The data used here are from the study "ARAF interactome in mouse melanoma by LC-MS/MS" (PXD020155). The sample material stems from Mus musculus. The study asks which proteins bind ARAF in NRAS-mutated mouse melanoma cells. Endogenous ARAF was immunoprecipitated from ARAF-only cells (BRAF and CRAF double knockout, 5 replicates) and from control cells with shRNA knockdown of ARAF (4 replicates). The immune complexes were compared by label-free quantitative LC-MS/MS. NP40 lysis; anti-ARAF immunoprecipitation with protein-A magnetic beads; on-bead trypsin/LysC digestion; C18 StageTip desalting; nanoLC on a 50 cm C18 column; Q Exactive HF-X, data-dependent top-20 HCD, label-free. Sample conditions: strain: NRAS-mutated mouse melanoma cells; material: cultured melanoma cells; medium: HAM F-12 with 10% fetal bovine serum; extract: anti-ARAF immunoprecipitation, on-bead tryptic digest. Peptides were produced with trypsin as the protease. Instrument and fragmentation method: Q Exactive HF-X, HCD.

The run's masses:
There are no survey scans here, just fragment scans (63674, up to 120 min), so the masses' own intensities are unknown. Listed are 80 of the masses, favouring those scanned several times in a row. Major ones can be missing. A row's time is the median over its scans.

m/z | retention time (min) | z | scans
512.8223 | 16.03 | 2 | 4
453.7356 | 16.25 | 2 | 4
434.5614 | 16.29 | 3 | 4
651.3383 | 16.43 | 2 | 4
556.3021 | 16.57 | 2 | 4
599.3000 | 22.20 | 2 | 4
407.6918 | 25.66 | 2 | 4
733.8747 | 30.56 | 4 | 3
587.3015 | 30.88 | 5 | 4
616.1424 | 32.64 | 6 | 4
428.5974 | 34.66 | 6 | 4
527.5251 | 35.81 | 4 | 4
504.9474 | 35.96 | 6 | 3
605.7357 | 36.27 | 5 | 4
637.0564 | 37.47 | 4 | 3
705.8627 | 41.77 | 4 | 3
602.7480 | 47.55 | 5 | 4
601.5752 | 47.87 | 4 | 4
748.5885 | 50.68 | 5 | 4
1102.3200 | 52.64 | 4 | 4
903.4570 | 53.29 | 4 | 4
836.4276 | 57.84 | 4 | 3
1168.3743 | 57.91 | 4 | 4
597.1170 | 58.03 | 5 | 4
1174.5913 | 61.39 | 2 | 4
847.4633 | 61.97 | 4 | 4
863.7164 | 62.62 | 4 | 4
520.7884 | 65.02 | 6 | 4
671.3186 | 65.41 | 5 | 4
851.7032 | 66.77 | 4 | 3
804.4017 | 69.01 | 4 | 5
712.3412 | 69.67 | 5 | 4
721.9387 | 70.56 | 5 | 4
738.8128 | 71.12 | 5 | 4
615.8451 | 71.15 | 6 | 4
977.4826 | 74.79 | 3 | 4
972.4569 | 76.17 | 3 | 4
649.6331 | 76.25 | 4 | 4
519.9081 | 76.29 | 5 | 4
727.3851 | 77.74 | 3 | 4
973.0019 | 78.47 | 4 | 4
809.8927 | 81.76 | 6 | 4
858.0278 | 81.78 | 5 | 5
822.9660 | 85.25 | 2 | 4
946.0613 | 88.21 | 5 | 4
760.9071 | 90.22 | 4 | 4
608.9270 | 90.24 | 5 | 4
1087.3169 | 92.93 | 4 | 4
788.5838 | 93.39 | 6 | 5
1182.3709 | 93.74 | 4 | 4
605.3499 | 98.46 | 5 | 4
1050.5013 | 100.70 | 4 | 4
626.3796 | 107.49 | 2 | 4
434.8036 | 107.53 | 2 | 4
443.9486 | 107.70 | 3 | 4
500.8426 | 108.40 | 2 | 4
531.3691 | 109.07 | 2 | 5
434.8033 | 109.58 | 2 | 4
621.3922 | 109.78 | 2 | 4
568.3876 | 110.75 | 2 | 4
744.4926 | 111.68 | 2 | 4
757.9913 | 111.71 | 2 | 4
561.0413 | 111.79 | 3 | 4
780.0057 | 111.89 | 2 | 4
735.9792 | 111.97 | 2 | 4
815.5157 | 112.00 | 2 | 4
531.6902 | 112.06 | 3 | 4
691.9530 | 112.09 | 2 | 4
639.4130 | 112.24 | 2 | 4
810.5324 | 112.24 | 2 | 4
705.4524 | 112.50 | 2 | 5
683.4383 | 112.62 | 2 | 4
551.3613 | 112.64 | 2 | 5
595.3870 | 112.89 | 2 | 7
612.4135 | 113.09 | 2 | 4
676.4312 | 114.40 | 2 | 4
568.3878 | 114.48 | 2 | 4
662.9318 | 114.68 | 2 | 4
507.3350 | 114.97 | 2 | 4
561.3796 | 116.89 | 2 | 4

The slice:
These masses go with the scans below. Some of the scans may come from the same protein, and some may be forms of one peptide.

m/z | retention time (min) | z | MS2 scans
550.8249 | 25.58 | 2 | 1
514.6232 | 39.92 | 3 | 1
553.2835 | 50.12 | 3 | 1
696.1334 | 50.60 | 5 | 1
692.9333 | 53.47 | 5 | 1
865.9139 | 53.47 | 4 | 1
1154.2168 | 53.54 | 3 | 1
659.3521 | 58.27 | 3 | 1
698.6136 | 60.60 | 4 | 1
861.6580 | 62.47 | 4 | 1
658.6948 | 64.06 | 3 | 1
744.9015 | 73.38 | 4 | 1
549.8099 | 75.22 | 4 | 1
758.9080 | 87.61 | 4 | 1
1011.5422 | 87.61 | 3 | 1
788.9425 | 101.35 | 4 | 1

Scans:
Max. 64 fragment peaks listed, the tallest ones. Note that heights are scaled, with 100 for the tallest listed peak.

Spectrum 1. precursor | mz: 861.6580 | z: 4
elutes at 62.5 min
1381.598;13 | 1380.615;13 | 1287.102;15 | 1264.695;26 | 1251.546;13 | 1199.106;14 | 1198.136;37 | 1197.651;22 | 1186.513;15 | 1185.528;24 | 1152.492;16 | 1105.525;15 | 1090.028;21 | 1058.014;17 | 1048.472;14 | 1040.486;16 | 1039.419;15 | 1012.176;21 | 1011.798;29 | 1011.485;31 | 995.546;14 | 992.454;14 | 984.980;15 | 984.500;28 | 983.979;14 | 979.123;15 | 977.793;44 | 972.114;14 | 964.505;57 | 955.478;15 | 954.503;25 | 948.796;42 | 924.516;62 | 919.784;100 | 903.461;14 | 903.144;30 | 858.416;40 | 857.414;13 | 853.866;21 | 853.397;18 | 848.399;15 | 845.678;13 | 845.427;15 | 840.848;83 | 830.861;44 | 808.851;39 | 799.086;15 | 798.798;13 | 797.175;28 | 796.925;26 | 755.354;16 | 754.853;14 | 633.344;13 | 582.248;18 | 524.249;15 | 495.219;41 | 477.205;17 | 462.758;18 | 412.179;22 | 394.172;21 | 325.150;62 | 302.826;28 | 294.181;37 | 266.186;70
Proposed peptide: (pyro)-QVNSTSSPSPEHLLAEDRVLDHAEENNAAMAK
Probability correct: 0.90
From: Uracil phosphoribosyltransferase homolog (Uprt, B1AVZ0)
Ions assigned:
b3	325.15
b4-H2O	394.17
b4	412.18
b5-H2O	495.22
b6-H2O	582.25
y8	848.40
precursor-NH3^4	857.41
y23^3	858.42
y25^3	919.78
y26^3	948.80
y27^3	977.79
y18^2	992.45
y28^3	1011.49
y29^3	1040.49
y10	1048.47
y20^2	1105.53
y11	1185.53
y23^2	1287.10

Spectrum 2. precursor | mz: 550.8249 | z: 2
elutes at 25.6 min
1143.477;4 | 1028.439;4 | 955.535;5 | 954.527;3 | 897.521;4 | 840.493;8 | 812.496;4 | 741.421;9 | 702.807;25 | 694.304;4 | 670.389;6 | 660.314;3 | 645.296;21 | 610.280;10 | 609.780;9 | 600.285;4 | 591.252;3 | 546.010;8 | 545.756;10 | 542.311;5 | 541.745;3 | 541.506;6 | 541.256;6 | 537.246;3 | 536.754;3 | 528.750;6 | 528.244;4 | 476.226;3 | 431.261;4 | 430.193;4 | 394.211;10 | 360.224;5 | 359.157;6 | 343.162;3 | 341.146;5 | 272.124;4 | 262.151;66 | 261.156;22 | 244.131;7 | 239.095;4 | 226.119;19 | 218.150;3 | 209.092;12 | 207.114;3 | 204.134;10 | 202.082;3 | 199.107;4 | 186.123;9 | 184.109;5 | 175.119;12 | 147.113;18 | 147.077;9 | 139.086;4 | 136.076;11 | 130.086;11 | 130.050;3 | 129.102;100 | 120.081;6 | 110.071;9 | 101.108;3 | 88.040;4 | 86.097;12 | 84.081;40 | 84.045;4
Proposed peptide: ITRGIEAVGGK
Probability correct: 0.99
From: Cytochrome b-c1 complex subunit 2, mitochondrial (Uqcrc2, Q9DB77)
Ions assigned:
imm(E-H2O)	84.05
imm(K-NH3)	84.08
imm(L/I)	86.10
imm(K)	101.11
y1-H2O	129.10
y1-NH3	130.09
y1	147.11
y2-H2O	186.12
y2	204.13
y3-NH3	244.13
y3	261.16
y4	360.22
y5	431.26
precursor-NH3^2	542.31
b6	670.39
b7	741.42
a8	812.50
b8	840.49
b9	897.52
b10	954.53

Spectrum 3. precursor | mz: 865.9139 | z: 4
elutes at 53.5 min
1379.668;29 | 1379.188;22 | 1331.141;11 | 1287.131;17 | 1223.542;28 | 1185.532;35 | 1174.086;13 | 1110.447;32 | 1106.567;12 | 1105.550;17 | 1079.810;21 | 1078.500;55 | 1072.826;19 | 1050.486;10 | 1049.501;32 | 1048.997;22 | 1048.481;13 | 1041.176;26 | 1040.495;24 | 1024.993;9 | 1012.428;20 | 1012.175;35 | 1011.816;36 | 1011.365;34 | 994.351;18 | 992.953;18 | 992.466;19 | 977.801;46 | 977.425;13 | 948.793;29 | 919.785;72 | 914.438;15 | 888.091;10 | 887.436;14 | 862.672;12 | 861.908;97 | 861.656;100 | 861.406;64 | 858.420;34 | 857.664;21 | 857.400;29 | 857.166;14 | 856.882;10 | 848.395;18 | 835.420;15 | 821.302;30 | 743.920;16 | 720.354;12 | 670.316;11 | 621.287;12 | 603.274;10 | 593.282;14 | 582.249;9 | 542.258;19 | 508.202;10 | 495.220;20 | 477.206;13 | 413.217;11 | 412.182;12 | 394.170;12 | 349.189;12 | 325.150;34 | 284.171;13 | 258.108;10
Relative to scan 1, this peptide measures about 17.02 Da heavier. Recurring here: scan 1's y18^2, y20^2, y23^2, y23^3, y25^3, y26^3, y27^3 and y29^3.
Proposed peptide: QVNSTSSPSPEHLLAEDRVLDHAEENNAAMAK
Probability correct: 0.99
From: Uracil phosphoribosyltransferase homolog (Uprt, B1AVZ0)
Ions assigned:
b3-NH3	325.15
y3	349.19
b4-NH3	412.18
y8	848.40
y23^3	858.42
precursor-H2O^4	861.41
precursor-NH3^4	861.66
precursor-NH3^4 isotope	861.91
y24^3	887.44
y25^3	919.79
y26^3	948.79
y9	977.43
y27^3	977.80
y18^2	992.47
y29^3	1040.50
y10	1048.48
y19^2	1049.00
y19^2 isotope	1049.50
y30^3	1078.50
y20^2	1105.55
y21^2	1174.09
y11	1185.53
y23^2	1287.13
y25^2	1379.19

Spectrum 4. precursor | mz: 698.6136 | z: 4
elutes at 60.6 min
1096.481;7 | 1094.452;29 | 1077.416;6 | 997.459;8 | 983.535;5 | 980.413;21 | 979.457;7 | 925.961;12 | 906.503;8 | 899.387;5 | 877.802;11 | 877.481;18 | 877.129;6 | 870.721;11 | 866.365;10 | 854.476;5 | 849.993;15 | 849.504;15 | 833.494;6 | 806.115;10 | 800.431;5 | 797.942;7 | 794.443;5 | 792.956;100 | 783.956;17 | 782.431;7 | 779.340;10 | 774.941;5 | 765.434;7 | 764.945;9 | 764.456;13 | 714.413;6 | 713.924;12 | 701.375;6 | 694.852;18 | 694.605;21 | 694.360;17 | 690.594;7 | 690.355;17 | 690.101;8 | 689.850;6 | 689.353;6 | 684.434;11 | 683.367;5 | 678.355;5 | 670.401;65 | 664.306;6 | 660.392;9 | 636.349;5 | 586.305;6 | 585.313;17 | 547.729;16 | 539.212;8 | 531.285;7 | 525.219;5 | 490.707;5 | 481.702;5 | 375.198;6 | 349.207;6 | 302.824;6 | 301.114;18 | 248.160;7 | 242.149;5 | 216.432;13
Proposed peptide: AGSRYEDSNNLGTSHLLRLASSLTTK
Probability correct: 0.90
From: Cytochrome b-c1 complex subunit 2, mitochondrial (Uqcrc2, Q9DB77)
Ions assigned:
y2	248.16
y3	349.21
b9-H2O^2	481.70
b9^2	490.71
b10-NH3^2	539.21
b10^2	547.73
y6	636.35
b6	664.31
y12^2	670.40
y7-NH3	690.36
precursor-NH3^4	694.36
precursor-NH3^4 isotope	694.61
precursor-NH3^4 2nd isotope	694.85
y13^2	713.92
y14^2	764.46
b7	779.34
y15-H2O^2	783.96
y15^2	792.96
y16^2	849.50
b8	866.37
y17^2	906.50
b9	980.41
b10-NH3	1077.42
b10	1094.45

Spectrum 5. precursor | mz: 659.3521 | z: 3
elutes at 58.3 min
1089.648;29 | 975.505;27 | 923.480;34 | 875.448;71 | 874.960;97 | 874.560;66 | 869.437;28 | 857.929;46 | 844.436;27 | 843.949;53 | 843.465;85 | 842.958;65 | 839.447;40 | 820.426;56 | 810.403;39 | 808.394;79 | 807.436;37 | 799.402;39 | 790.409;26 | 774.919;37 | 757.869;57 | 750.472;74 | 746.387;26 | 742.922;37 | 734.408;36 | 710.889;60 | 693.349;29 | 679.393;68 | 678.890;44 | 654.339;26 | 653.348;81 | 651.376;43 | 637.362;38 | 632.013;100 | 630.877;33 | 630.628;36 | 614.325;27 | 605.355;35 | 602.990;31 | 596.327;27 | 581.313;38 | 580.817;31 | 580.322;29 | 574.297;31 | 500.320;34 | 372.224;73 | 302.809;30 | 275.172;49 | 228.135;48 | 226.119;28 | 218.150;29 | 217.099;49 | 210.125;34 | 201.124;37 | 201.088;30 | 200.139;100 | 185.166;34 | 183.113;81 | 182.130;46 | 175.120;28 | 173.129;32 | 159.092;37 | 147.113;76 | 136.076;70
Proposed peptide: QVAEQFLNM(ox)RGGLGLAGAK
Probability correct: 0.99
From: Cytochrome b-c1 complex subunit 2, mitochondrial (Uqcrc2, Q9DB77)
Ions assigned:
y1	147.11
a2	200.14
y2-NH3	201.12
b2-H2O	210.13
y2	218.15
b2	228.14
y3	275.17
y9^2	372.22
y12^2	580.82
y13-CH4SO^2	605.36
y13^2	637.36
precursor-H2O^3	653.35
y14-CH4SO^2	678.89
y14-CH4SO^2 isotope	679.39
y14^2	710.89
y15-CH4SO^2	742.92
y15^2	774.92
b7-NH3	799.40
y16^2	839.45
y17-CH4SO^2	842.96
y17-CH4SO^2 isotope	843.47
y17^2	874.96

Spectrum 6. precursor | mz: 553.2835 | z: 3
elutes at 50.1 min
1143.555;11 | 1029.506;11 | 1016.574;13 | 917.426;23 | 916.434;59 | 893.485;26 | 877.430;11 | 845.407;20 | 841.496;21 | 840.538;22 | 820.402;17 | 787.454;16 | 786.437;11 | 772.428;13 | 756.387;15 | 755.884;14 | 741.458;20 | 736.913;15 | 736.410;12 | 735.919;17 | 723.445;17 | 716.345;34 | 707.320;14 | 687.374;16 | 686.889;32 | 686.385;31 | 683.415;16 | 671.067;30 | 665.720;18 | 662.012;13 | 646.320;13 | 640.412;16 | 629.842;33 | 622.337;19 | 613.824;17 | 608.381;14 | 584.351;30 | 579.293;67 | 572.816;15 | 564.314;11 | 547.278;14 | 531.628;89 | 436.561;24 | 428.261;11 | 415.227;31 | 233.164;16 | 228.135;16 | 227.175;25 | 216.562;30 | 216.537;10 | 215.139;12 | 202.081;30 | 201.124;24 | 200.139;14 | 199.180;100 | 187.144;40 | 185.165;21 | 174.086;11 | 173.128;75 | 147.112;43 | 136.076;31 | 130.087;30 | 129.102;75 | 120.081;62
Proposed peptide: LLNSSNIAEHPGFMK
Probability correct: 0.99
From: CCR4-NOT transcription complex subunit 10 (Cnot10, Q8BH15)
Ions assigned:
imm(F)	120.08
y1-H2O	129.10
y1-NH3	130.09
y1	147.11
a2	199.18
b2	227.18
precursor-H2O^3	547.28
y5	579.29
y13-H2O^2	707.32
y6	716.35
y7	845.41
y8	916.43
y9	1029.51
y10	1143.56

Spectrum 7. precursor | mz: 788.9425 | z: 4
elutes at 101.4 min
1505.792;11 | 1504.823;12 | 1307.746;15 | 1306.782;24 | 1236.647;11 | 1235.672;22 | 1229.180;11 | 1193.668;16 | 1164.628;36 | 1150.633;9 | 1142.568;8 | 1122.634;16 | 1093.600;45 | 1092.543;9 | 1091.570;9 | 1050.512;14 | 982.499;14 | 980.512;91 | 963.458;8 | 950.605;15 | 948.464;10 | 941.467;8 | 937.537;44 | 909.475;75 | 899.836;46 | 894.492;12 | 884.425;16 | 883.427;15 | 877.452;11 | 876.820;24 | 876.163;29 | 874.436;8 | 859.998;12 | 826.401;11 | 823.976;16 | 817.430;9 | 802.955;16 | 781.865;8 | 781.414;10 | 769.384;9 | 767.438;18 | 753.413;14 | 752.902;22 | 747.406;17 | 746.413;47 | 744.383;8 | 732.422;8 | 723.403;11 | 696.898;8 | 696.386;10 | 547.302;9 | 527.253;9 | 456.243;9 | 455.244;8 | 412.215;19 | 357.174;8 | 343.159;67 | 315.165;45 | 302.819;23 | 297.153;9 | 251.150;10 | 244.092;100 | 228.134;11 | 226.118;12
Proposed peptide: DAGVIAGLNVLRIINEPTAAAIAYGLDRTGK
Probability correct: 0.90
From: Heat shock 70 kDa protein 1A (Hspa1a, Q61696) (or a close relative)
Ions assigned:
LN internal	228.13
b3	244.09
a4	315.17
b4	343.16
INE internal	357.17
PTAAA internal	412.22
y8^2	455.24
b5	456.24
y10^2	547.30
y15-NH3^2	744.38
y7	746.41
y15^2	752.90
y16^2	817.43
y17^2	874.44
y25^3	876.16
y26^3	899.84
y8	909.48
y27^3	937.54
y9	980.51
y10	1093.60
b23^2	1122.63
y11	1164.63
y12	1235.67
y15	1504.82

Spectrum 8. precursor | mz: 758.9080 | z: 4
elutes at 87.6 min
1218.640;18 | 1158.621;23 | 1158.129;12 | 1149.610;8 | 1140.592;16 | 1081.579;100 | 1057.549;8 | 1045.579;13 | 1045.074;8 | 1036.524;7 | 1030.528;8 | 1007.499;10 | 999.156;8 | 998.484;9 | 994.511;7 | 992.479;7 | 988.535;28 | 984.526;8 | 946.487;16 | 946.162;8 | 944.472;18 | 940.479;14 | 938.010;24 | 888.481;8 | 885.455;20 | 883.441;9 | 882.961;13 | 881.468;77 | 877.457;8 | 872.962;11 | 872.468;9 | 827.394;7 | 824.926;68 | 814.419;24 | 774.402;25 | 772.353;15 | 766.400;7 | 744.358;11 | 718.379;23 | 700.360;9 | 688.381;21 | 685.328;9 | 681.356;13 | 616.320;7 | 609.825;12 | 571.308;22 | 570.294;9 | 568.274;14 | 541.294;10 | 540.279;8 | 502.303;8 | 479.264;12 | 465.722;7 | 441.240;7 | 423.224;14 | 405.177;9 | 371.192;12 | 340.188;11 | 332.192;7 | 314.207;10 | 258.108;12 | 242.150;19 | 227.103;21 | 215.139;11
Proposed peptide: SIIQEFPEITILTTEVHPVAPTHFGQK
Probability correct: 0.99
From: Uracil phosphoribosyltransferase homolog (Uprt, B1AVZ0)
Ions assigned:
IT internal	215.14
PE internal	227.10
IQ internal	242.15
QE internal	258.11
b3	314.21
y3	332.19
PEI internal	340.19
IQE internal	371.19
QEF internal	405.18
y4	479.26
y10^2	541.29
b5	571.31
y11^2	609.83
y5	616.32
b6-H2O	700.36
b6	718.38
y14^2	774.40
y7	814.42
y15^2	824.93
y16-H2O^2	872.47
y16-NH3^2	872.96
y16^2	881.47
y8	885.46
y17^2	938.01
b8	944.47
y9	984.53
y18^2	988.54
y19^2	1045.07
y19^2 isotope	1045.58
b9	1057.55
y10	1081.58
b10-H2O	1140.59
y21^2	1158.13
y21^2 isotope	1158.62
y11	1218.64

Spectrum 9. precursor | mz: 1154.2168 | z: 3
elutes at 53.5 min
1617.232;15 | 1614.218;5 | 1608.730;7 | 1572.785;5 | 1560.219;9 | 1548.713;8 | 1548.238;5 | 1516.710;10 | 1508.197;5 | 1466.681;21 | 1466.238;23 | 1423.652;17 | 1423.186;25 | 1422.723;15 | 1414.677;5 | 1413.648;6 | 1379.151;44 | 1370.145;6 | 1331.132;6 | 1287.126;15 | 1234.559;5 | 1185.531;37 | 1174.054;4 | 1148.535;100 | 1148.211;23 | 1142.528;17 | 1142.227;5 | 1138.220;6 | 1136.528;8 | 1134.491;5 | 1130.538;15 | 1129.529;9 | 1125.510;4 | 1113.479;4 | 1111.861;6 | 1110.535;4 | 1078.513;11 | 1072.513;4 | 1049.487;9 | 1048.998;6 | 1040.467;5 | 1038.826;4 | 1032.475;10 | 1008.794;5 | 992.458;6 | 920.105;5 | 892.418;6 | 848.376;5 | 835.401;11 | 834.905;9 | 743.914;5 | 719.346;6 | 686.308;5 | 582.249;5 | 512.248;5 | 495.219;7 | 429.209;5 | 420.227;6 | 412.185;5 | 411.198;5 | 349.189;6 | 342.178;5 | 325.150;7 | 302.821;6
The same neutral mass as scan 3, in a different charge state and at about the same time. Shared peaks include that scan's y3, y8, y11, y18^2, y19^2 and y23^2.
Proposed peptide: QVNSTSSPSPEHLLAEDRVLDHAEENNAAMAK
Probability correct: 0.90
From: Uracil phosphoribosyltransferase homolog (Uprt, B1AVZ0)
Ions assigned:
b3-NH3	325.15
b3	342.18
y3	349.19
b4-H2O	411.20
b4-NH3	412.19
y4	420.23
b4	429.21
b5-H2O	512.25
b7-H2O	686.31
y7	719.35
y15^2	834.91
y15^2 isotope	835.40
y8	848.38
y16^2	892.42
y18^2	992.46
y19-NH3^2	1040.47
y19^2	1049.00
b20-NH3^2	1072.51
b21-H2O^2	1129.53
precursor-H2O^3	1148.21
precursor-NH3^3	1148.54
y21^2	1174.05
y11	1185.53
y23^2	1287.13
y25-H2O^2	1370.15
y25^2	1379.15
y13	1413.65
y28-NH3^2	1508.20
y28^2	1516.71
b29-NH3^2	1548.24
y29^2	1560.22
y30-NH3^2	1608.73
y30^2	1617.23

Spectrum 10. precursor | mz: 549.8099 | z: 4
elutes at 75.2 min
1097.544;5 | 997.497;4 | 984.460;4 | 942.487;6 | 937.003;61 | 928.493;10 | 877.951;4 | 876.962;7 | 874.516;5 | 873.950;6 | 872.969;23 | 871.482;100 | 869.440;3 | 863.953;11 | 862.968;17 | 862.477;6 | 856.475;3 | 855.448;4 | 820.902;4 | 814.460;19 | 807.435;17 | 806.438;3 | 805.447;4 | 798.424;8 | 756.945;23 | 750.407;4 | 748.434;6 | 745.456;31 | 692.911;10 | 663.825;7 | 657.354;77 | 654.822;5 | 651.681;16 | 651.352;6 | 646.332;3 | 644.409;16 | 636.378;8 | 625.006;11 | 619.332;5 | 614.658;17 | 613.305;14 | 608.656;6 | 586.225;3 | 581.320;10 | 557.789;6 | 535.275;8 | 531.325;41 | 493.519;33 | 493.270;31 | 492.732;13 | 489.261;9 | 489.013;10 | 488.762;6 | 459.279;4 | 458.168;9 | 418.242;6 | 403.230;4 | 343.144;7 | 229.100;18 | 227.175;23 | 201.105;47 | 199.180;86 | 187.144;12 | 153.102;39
Proposed peptide: LLPMNDQIRELQTIIRDK
Probability correct: 0.99
From: Uracil phosphoribosyltransferase homolog (Uprt, B1AVZ0)
Ions assigned:
a2	199.18
PM-CO internal	201.11
b2	227.18
PM internal	229.10
PMN internal	343.14
y3	418.24
PMND internal	458.17
y16^4	493.27
y16^4 isotope	493.52
y4	531.33
y14^3	581.32
PMNDQ internal	586.23
y15^3	625.01
y10^2	636.38
y5	644.41
y16^3	657.35
y11^2	692.91
y6	745.46
y12-NH3^2	748.43
y12^2	756.95
y13-H2O^2	805.45
y13^2	814.46
y14-H2O^2	862.48
y14-NH3^2	862.97
y14^2	871.48
y15-NH3^2	928.49
y15^2	937.00

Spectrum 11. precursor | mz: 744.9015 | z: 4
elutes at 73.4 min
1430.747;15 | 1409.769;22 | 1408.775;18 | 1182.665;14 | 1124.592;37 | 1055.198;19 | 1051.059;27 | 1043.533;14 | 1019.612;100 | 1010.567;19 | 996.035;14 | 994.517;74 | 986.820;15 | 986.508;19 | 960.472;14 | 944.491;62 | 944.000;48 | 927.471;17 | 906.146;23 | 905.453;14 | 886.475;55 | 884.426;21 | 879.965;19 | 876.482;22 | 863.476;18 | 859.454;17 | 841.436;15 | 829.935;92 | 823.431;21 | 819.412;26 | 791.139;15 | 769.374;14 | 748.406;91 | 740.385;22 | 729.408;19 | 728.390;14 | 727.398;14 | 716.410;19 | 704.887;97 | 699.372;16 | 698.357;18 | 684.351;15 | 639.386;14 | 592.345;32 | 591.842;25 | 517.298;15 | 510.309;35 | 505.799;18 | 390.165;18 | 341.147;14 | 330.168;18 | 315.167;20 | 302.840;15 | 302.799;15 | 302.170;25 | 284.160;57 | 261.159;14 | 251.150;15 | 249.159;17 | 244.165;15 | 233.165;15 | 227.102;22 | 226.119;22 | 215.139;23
Proposed peptide: STLINSLFLTDLYSPEYPGPSHRIKK
Probability correct: 0.90
From: Septin-7 (Septin7, O55131)
Ions assigned:
TL internal	215.14
PE internal	227.10
LF-CO internal	233.17
LF internal	261.16
b3-H2O	284.16
b3	302.17
INS internal	315.17
LTD internal	330.17
PEY internal	390.17
y9^2	510.31
y10^2	591.84
y10^2 isotope	592.35
y12^2	704.89
b7	729.41
y13^2	748.41
y14^2	829.94
b8-NH3	859.45
b8	876.48
y15^2	886.48
y16^2	944.00
y17^2	994.52
y9	1019.61
y18^2	1051.06
y19^2	1124.59
y10	1182.67
y12	1408.78
y12 isotope	1409.77

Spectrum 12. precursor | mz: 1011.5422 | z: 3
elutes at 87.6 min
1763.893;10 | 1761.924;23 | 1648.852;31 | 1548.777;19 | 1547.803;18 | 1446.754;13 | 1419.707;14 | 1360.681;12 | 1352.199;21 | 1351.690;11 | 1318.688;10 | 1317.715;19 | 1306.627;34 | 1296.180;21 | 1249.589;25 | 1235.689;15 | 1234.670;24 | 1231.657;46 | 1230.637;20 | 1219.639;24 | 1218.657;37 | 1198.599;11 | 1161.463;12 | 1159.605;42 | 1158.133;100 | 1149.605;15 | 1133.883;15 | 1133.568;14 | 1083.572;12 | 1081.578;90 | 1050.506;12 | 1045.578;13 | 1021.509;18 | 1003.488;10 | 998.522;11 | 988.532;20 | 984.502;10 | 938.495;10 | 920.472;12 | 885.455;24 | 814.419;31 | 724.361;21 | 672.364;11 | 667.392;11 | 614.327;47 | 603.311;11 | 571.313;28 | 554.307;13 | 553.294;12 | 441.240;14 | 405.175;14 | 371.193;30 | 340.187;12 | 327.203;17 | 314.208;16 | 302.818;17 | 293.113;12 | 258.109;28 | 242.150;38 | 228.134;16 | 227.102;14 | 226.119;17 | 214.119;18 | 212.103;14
Same neutral mass as scan 8, in a different charge state and at about the same time. The peaks in common include scan 8's b3, b5, y7, y8, y10, y11, y18^2 and y21^2.
Proposed peptide: SIIQEFPEITILTTEVHPVAPTHFGQK
Probability correct: 0.99
From: Uracil phosphoribosyltransferase homolog (Uprt, B1AVZ0)
Ions assigned:
PE internal	227.10
IQ internal	242.15
QE internal	258.11
b3	314.21
PEI internal	340.19
IQE internal	371.19
QEF internal	405.18
b5-H2O	553.29
b5	571.31
y7	814.42
y8	885.46
y18^2	988.53
y10	1081.58
b21-H2O^2	1149.61
y21^2	1158.13
y11	1218.66
y22^2	1231.66
y23^2	1296.18
y12	1317.72
y24-NH3^2	1351.69
y24-NH3^2 isotope	1352.20
y13	1446.75
y14	1547.80
y15	1648.85
y16	1761.92

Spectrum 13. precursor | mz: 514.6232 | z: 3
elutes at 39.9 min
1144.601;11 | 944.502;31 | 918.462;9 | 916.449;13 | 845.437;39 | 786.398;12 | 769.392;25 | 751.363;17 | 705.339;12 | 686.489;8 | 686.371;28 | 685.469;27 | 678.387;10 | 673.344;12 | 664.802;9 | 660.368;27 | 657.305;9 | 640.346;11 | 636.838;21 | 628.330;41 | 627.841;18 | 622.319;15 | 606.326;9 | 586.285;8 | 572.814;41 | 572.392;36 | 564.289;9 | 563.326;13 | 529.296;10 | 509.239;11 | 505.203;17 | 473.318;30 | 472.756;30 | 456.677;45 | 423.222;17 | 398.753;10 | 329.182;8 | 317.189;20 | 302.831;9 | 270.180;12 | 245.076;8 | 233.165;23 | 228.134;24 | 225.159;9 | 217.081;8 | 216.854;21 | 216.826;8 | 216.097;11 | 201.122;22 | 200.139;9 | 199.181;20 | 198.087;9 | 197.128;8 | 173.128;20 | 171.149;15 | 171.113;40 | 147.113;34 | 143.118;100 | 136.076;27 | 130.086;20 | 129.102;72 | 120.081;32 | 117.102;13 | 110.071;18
Proposed peptide: GIVQSIVGQGYHRK
Probability correct: 0.99
From: CCR4-NOT transcription complex subunit 10 (Cnot10, Q8BH15)
Ions assigned:
imm(H)	110.07
y1-H2O	129.10
y1-NH3	130.09
imm(Y)	136.08
a2	143.12
y1	147.11
b2	171.11
SI-CO internal	173.13
QS-H2O internal	198.09
VQ-CO internal	200.14
SI internal	201.12
QS internal	216.10
VQ internal	228.13
b3	270.18
QSI internal	329.18
y7^2	423.22
y8^2	472.76
y9^2	529.30
y10^2	572.81
y11-H2O^2	627.84
y11-NH3^2	628.33
y11^2	636.84
y5	660.37
y12^2	686.37
y7	845.44
y8	944.50
y10	1144.60

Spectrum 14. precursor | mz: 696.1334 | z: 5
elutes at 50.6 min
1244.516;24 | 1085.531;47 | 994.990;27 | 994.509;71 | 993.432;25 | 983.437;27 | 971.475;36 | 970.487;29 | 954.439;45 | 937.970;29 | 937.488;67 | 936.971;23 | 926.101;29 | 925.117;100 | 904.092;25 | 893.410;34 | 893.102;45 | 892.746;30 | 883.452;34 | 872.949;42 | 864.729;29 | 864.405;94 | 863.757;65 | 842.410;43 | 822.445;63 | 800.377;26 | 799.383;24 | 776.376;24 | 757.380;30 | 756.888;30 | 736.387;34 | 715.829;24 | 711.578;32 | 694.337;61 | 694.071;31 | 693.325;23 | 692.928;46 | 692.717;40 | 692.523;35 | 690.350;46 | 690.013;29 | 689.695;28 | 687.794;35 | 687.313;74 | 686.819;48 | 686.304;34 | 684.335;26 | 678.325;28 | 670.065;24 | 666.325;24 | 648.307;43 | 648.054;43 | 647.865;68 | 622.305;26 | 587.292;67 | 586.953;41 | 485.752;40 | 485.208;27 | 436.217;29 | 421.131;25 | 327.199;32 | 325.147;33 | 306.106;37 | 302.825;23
Against scan 3, the neutral mass is about 16.00 Da heavier. Moved by the same mass, divided by the ion's charge: that scan's y9 to 993.43, y23^3 to 863.76, y25^3 to 925.12.
Proposed peptide: QVNSTSSPSPEHLLAEDRVLDHAEENNAAM(ox)AK
Probability correct: 0.60
From: Uracil phosphoribosyltransferase homolog (Uprt, B1AVZ0), if the peptide is right
Ions assigned:
b3-NH3	325.15
y4	436.22
b7-H2O	686.30
precursor-H2O^5	692.52
precursor-NH3^5	692.72
y23^3	863.76
y24^3	892.75
y25^3	925.12
y9	993.43

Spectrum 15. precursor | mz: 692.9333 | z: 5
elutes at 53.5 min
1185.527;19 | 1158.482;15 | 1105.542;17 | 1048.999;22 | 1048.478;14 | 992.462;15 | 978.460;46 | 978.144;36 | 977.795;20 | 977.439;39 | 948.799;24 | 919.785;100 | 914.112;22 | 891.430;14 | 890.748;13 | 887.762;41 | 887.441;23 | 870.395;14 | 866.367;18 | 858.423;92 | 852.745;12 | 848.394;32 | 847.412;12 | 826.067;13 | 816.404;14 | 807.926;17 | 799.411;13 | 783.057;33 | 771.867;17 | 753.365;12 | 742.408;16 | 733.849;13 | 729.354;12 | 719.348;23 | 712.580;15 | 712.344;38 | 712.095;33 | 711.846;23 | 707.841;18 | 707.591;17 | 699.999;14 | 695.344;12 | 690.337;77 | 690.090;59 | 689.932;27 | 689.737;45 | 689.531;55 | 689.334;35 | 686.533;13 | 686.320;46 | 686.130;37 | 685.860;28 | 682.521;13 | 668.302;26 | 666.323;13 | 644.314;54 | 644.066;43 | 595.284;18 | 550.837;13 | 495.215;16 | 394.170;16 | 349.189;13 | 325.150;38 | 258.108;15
The same neutral mass as scan 9, in a different charge state and at about the same time. The peaks in common include that scan's y3, y7, y8, y11, y18^2 and y19^2.
Proposed peptide: QVNSTSSPSPEHLLAEDRVLDHAEENNAAMAK
Probability correct: 0.99
From: Uracil phosphoribosyltransferase homolog (Uprt, B1AVZ0)
Ions assigned:
b3-NH3	325.15
y3	349.19
y16^3	595.28
b7-H2O	686.32
precursor-H2O^5	689.33
precursor-NH3^5	689.53
precursor-NH3^5 isotope	689.74
precursor-NH3^5 2nd isotope	689.93
y7	719.35
y21^3	783.06
y22^3	826.07
y8	848.39
y23^3	858.42
b9-H2O	870.40
y24^3	887.44
y25^3	919.79
y26^3	948.80
y9	977.44
y27^3	977.80
y18^2	992.46
y10	1048.48
y19^2	1049.00
y20^2	1105.54
y11	1185.53

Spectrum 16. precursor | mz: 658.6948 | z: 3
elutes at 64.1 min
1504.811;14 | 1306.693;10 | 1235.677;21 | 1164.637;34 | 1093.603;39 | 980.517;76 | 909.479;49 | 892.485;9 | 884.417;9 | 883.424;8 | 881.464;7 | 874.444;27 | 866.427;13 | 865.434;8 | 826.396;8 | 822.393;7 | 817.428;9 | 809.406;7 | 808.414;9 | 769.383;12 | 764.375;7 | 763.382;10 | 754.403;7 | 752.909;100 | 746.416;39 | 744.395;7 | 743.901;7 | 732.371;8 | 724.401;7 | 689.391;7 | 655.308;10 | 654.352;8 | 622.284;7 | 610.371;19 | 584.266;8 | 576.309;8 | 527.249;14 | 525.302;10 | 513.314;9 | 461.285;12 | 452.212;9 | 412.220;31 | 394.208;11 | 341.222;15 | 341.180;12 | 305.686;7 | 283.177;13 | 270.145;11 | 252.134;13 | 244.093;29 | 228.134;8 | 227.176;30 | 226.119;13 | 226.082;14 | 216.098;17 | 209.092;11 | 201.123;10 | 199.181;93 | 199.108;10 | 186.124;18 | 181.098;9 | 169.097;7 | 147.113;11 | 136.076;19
Against scan 7, the neutral mass is about 1178.68 Da lighter. Recurring here: scan 7's y9, y10, y11, y12, y15, y15^2, y16^2 and y17^2.
Proposed peptide: IINEPTAAAIAYGLDRTGK
Probability correct: 0.99
From: Heat shock 70 kDa protein 1A (Hspa1a, Q61696) (or a close relative)
Ions assigned:
imm(Y)	136.08
y1	147.11
PT-H2O internal	181.10
y2-H2O	186.12
PT internal	199.11
a2	199.18
NE-CO internal	216.10
NE-H2O internal	226.08
b2	227.18
IN internal	228.13
NE internal	244.09
PTA-H2O internal	252.13
PTA internal	270.15
PTAA internal	341.18
b3	341.22
PTAAA internal	412.22
y4	461.29
PTAAAI internal	525.30
y5	576.31
y6	689.39
y15-H2O^2	743.90
y15-NH3^2	744.40
y7	746.42
y15^2	752.91
y16-H2O^2	808.41
y16^2	817.43
y17^2	874.44
b9	881.46
y8	909.48
y9	980.52
y10	1093.60
y11	1164.64
y12	1235.68
y13	1306.69
y15	1504.81

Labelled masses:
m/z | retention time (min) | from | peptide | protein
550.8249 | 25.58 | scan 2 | ITRGIEAVGGK | Uqcrc2
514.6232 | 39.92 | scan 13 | GIVQSIVGQGYHRK | Cnot10
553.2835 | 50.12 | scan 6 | LLNSSNIAEHPGFMK | Cnot10
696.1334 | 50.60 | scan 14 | QVNSTSSPSPEHLLAEDRVLDHAEENNAAM(ox)AK (uncertain) | Uprt, if the peptide is right
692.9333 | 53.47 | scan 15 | QVNSTSSPSPEHLLAEDRVLDHAEENNAAMAK | Uprt
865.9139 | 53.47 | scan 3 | QVNSTSSPSPEHLLAEDRVLDHAEENNAAMAK | Uprt
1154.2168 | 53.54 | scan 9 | QVNSTSSPSPEHLLAEDRVLDHAEENNAAMAK | Uprt
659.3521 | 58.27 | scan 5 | QVAEQFLNM(ox)RGGLGLAGAK | Uqcrc2
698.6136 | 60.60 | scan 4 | AGSRYEDSNNLGTSHLLRLASSLTTK | Uqcrc2
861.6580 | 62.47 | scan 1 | (pyro)-QVNSTSSPSPEHLLAEDRVLDHAEENNAAMAK | Uprt
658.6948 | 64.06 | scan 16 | IINEPTAAAIAYGLDRTGK | Hspa1a (or a close relative)
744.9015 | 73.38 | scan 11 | STLINSLFLTDLYSPEYPGPSHRIKK | Septin7
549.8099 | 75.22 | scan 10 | LLPMNDQIRELQTIIRDK | Uprt
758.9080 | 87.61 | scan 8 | SIIQEFPEITILTTEVHPVAPTHFGQK | Uprt
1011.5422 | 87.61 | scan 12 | SIIQEFPEITILTTEVHPVAPTHFGQK | Uprt
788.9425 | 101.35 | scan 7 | DAGVIAGLNVLRIINEPTAAAIAYGLDRTGK | Hspa1a (or a close relative)

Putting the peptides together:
- Scans 1, 3, 8, 9, 10, 12 and 15: 3 peptides of Uracil phosphoribosyltransferase homolog (Uprt, B1AVZ0). These scans cover residues 17-48, 113-130 and 279-305 of its 310 residues. Scan 14 may belong here too.
- Scans 2, 4 and 5: 3 peptides of Cytochrome b-c1 complex subunit 2, mitochondrial (Uqcrc2, Q9DB77). These scans cover residues 67-92, 99-109 and 232-250 of its 453 residues.
- Scans 6 and 13: 2 peptides of CCR4-NOT transcription complex subunit 10 (Cnot10, Q8BH15). These scans cover residues 272-286 and 419-432 of its 744 residues.
- Scans 7 and 16: 2 peptides of Heat shock 70 kDa protein 1A (Hspa1a, Q61696). These scans cover residues 160-190 of its 641 residues. Each could also come from a close relative.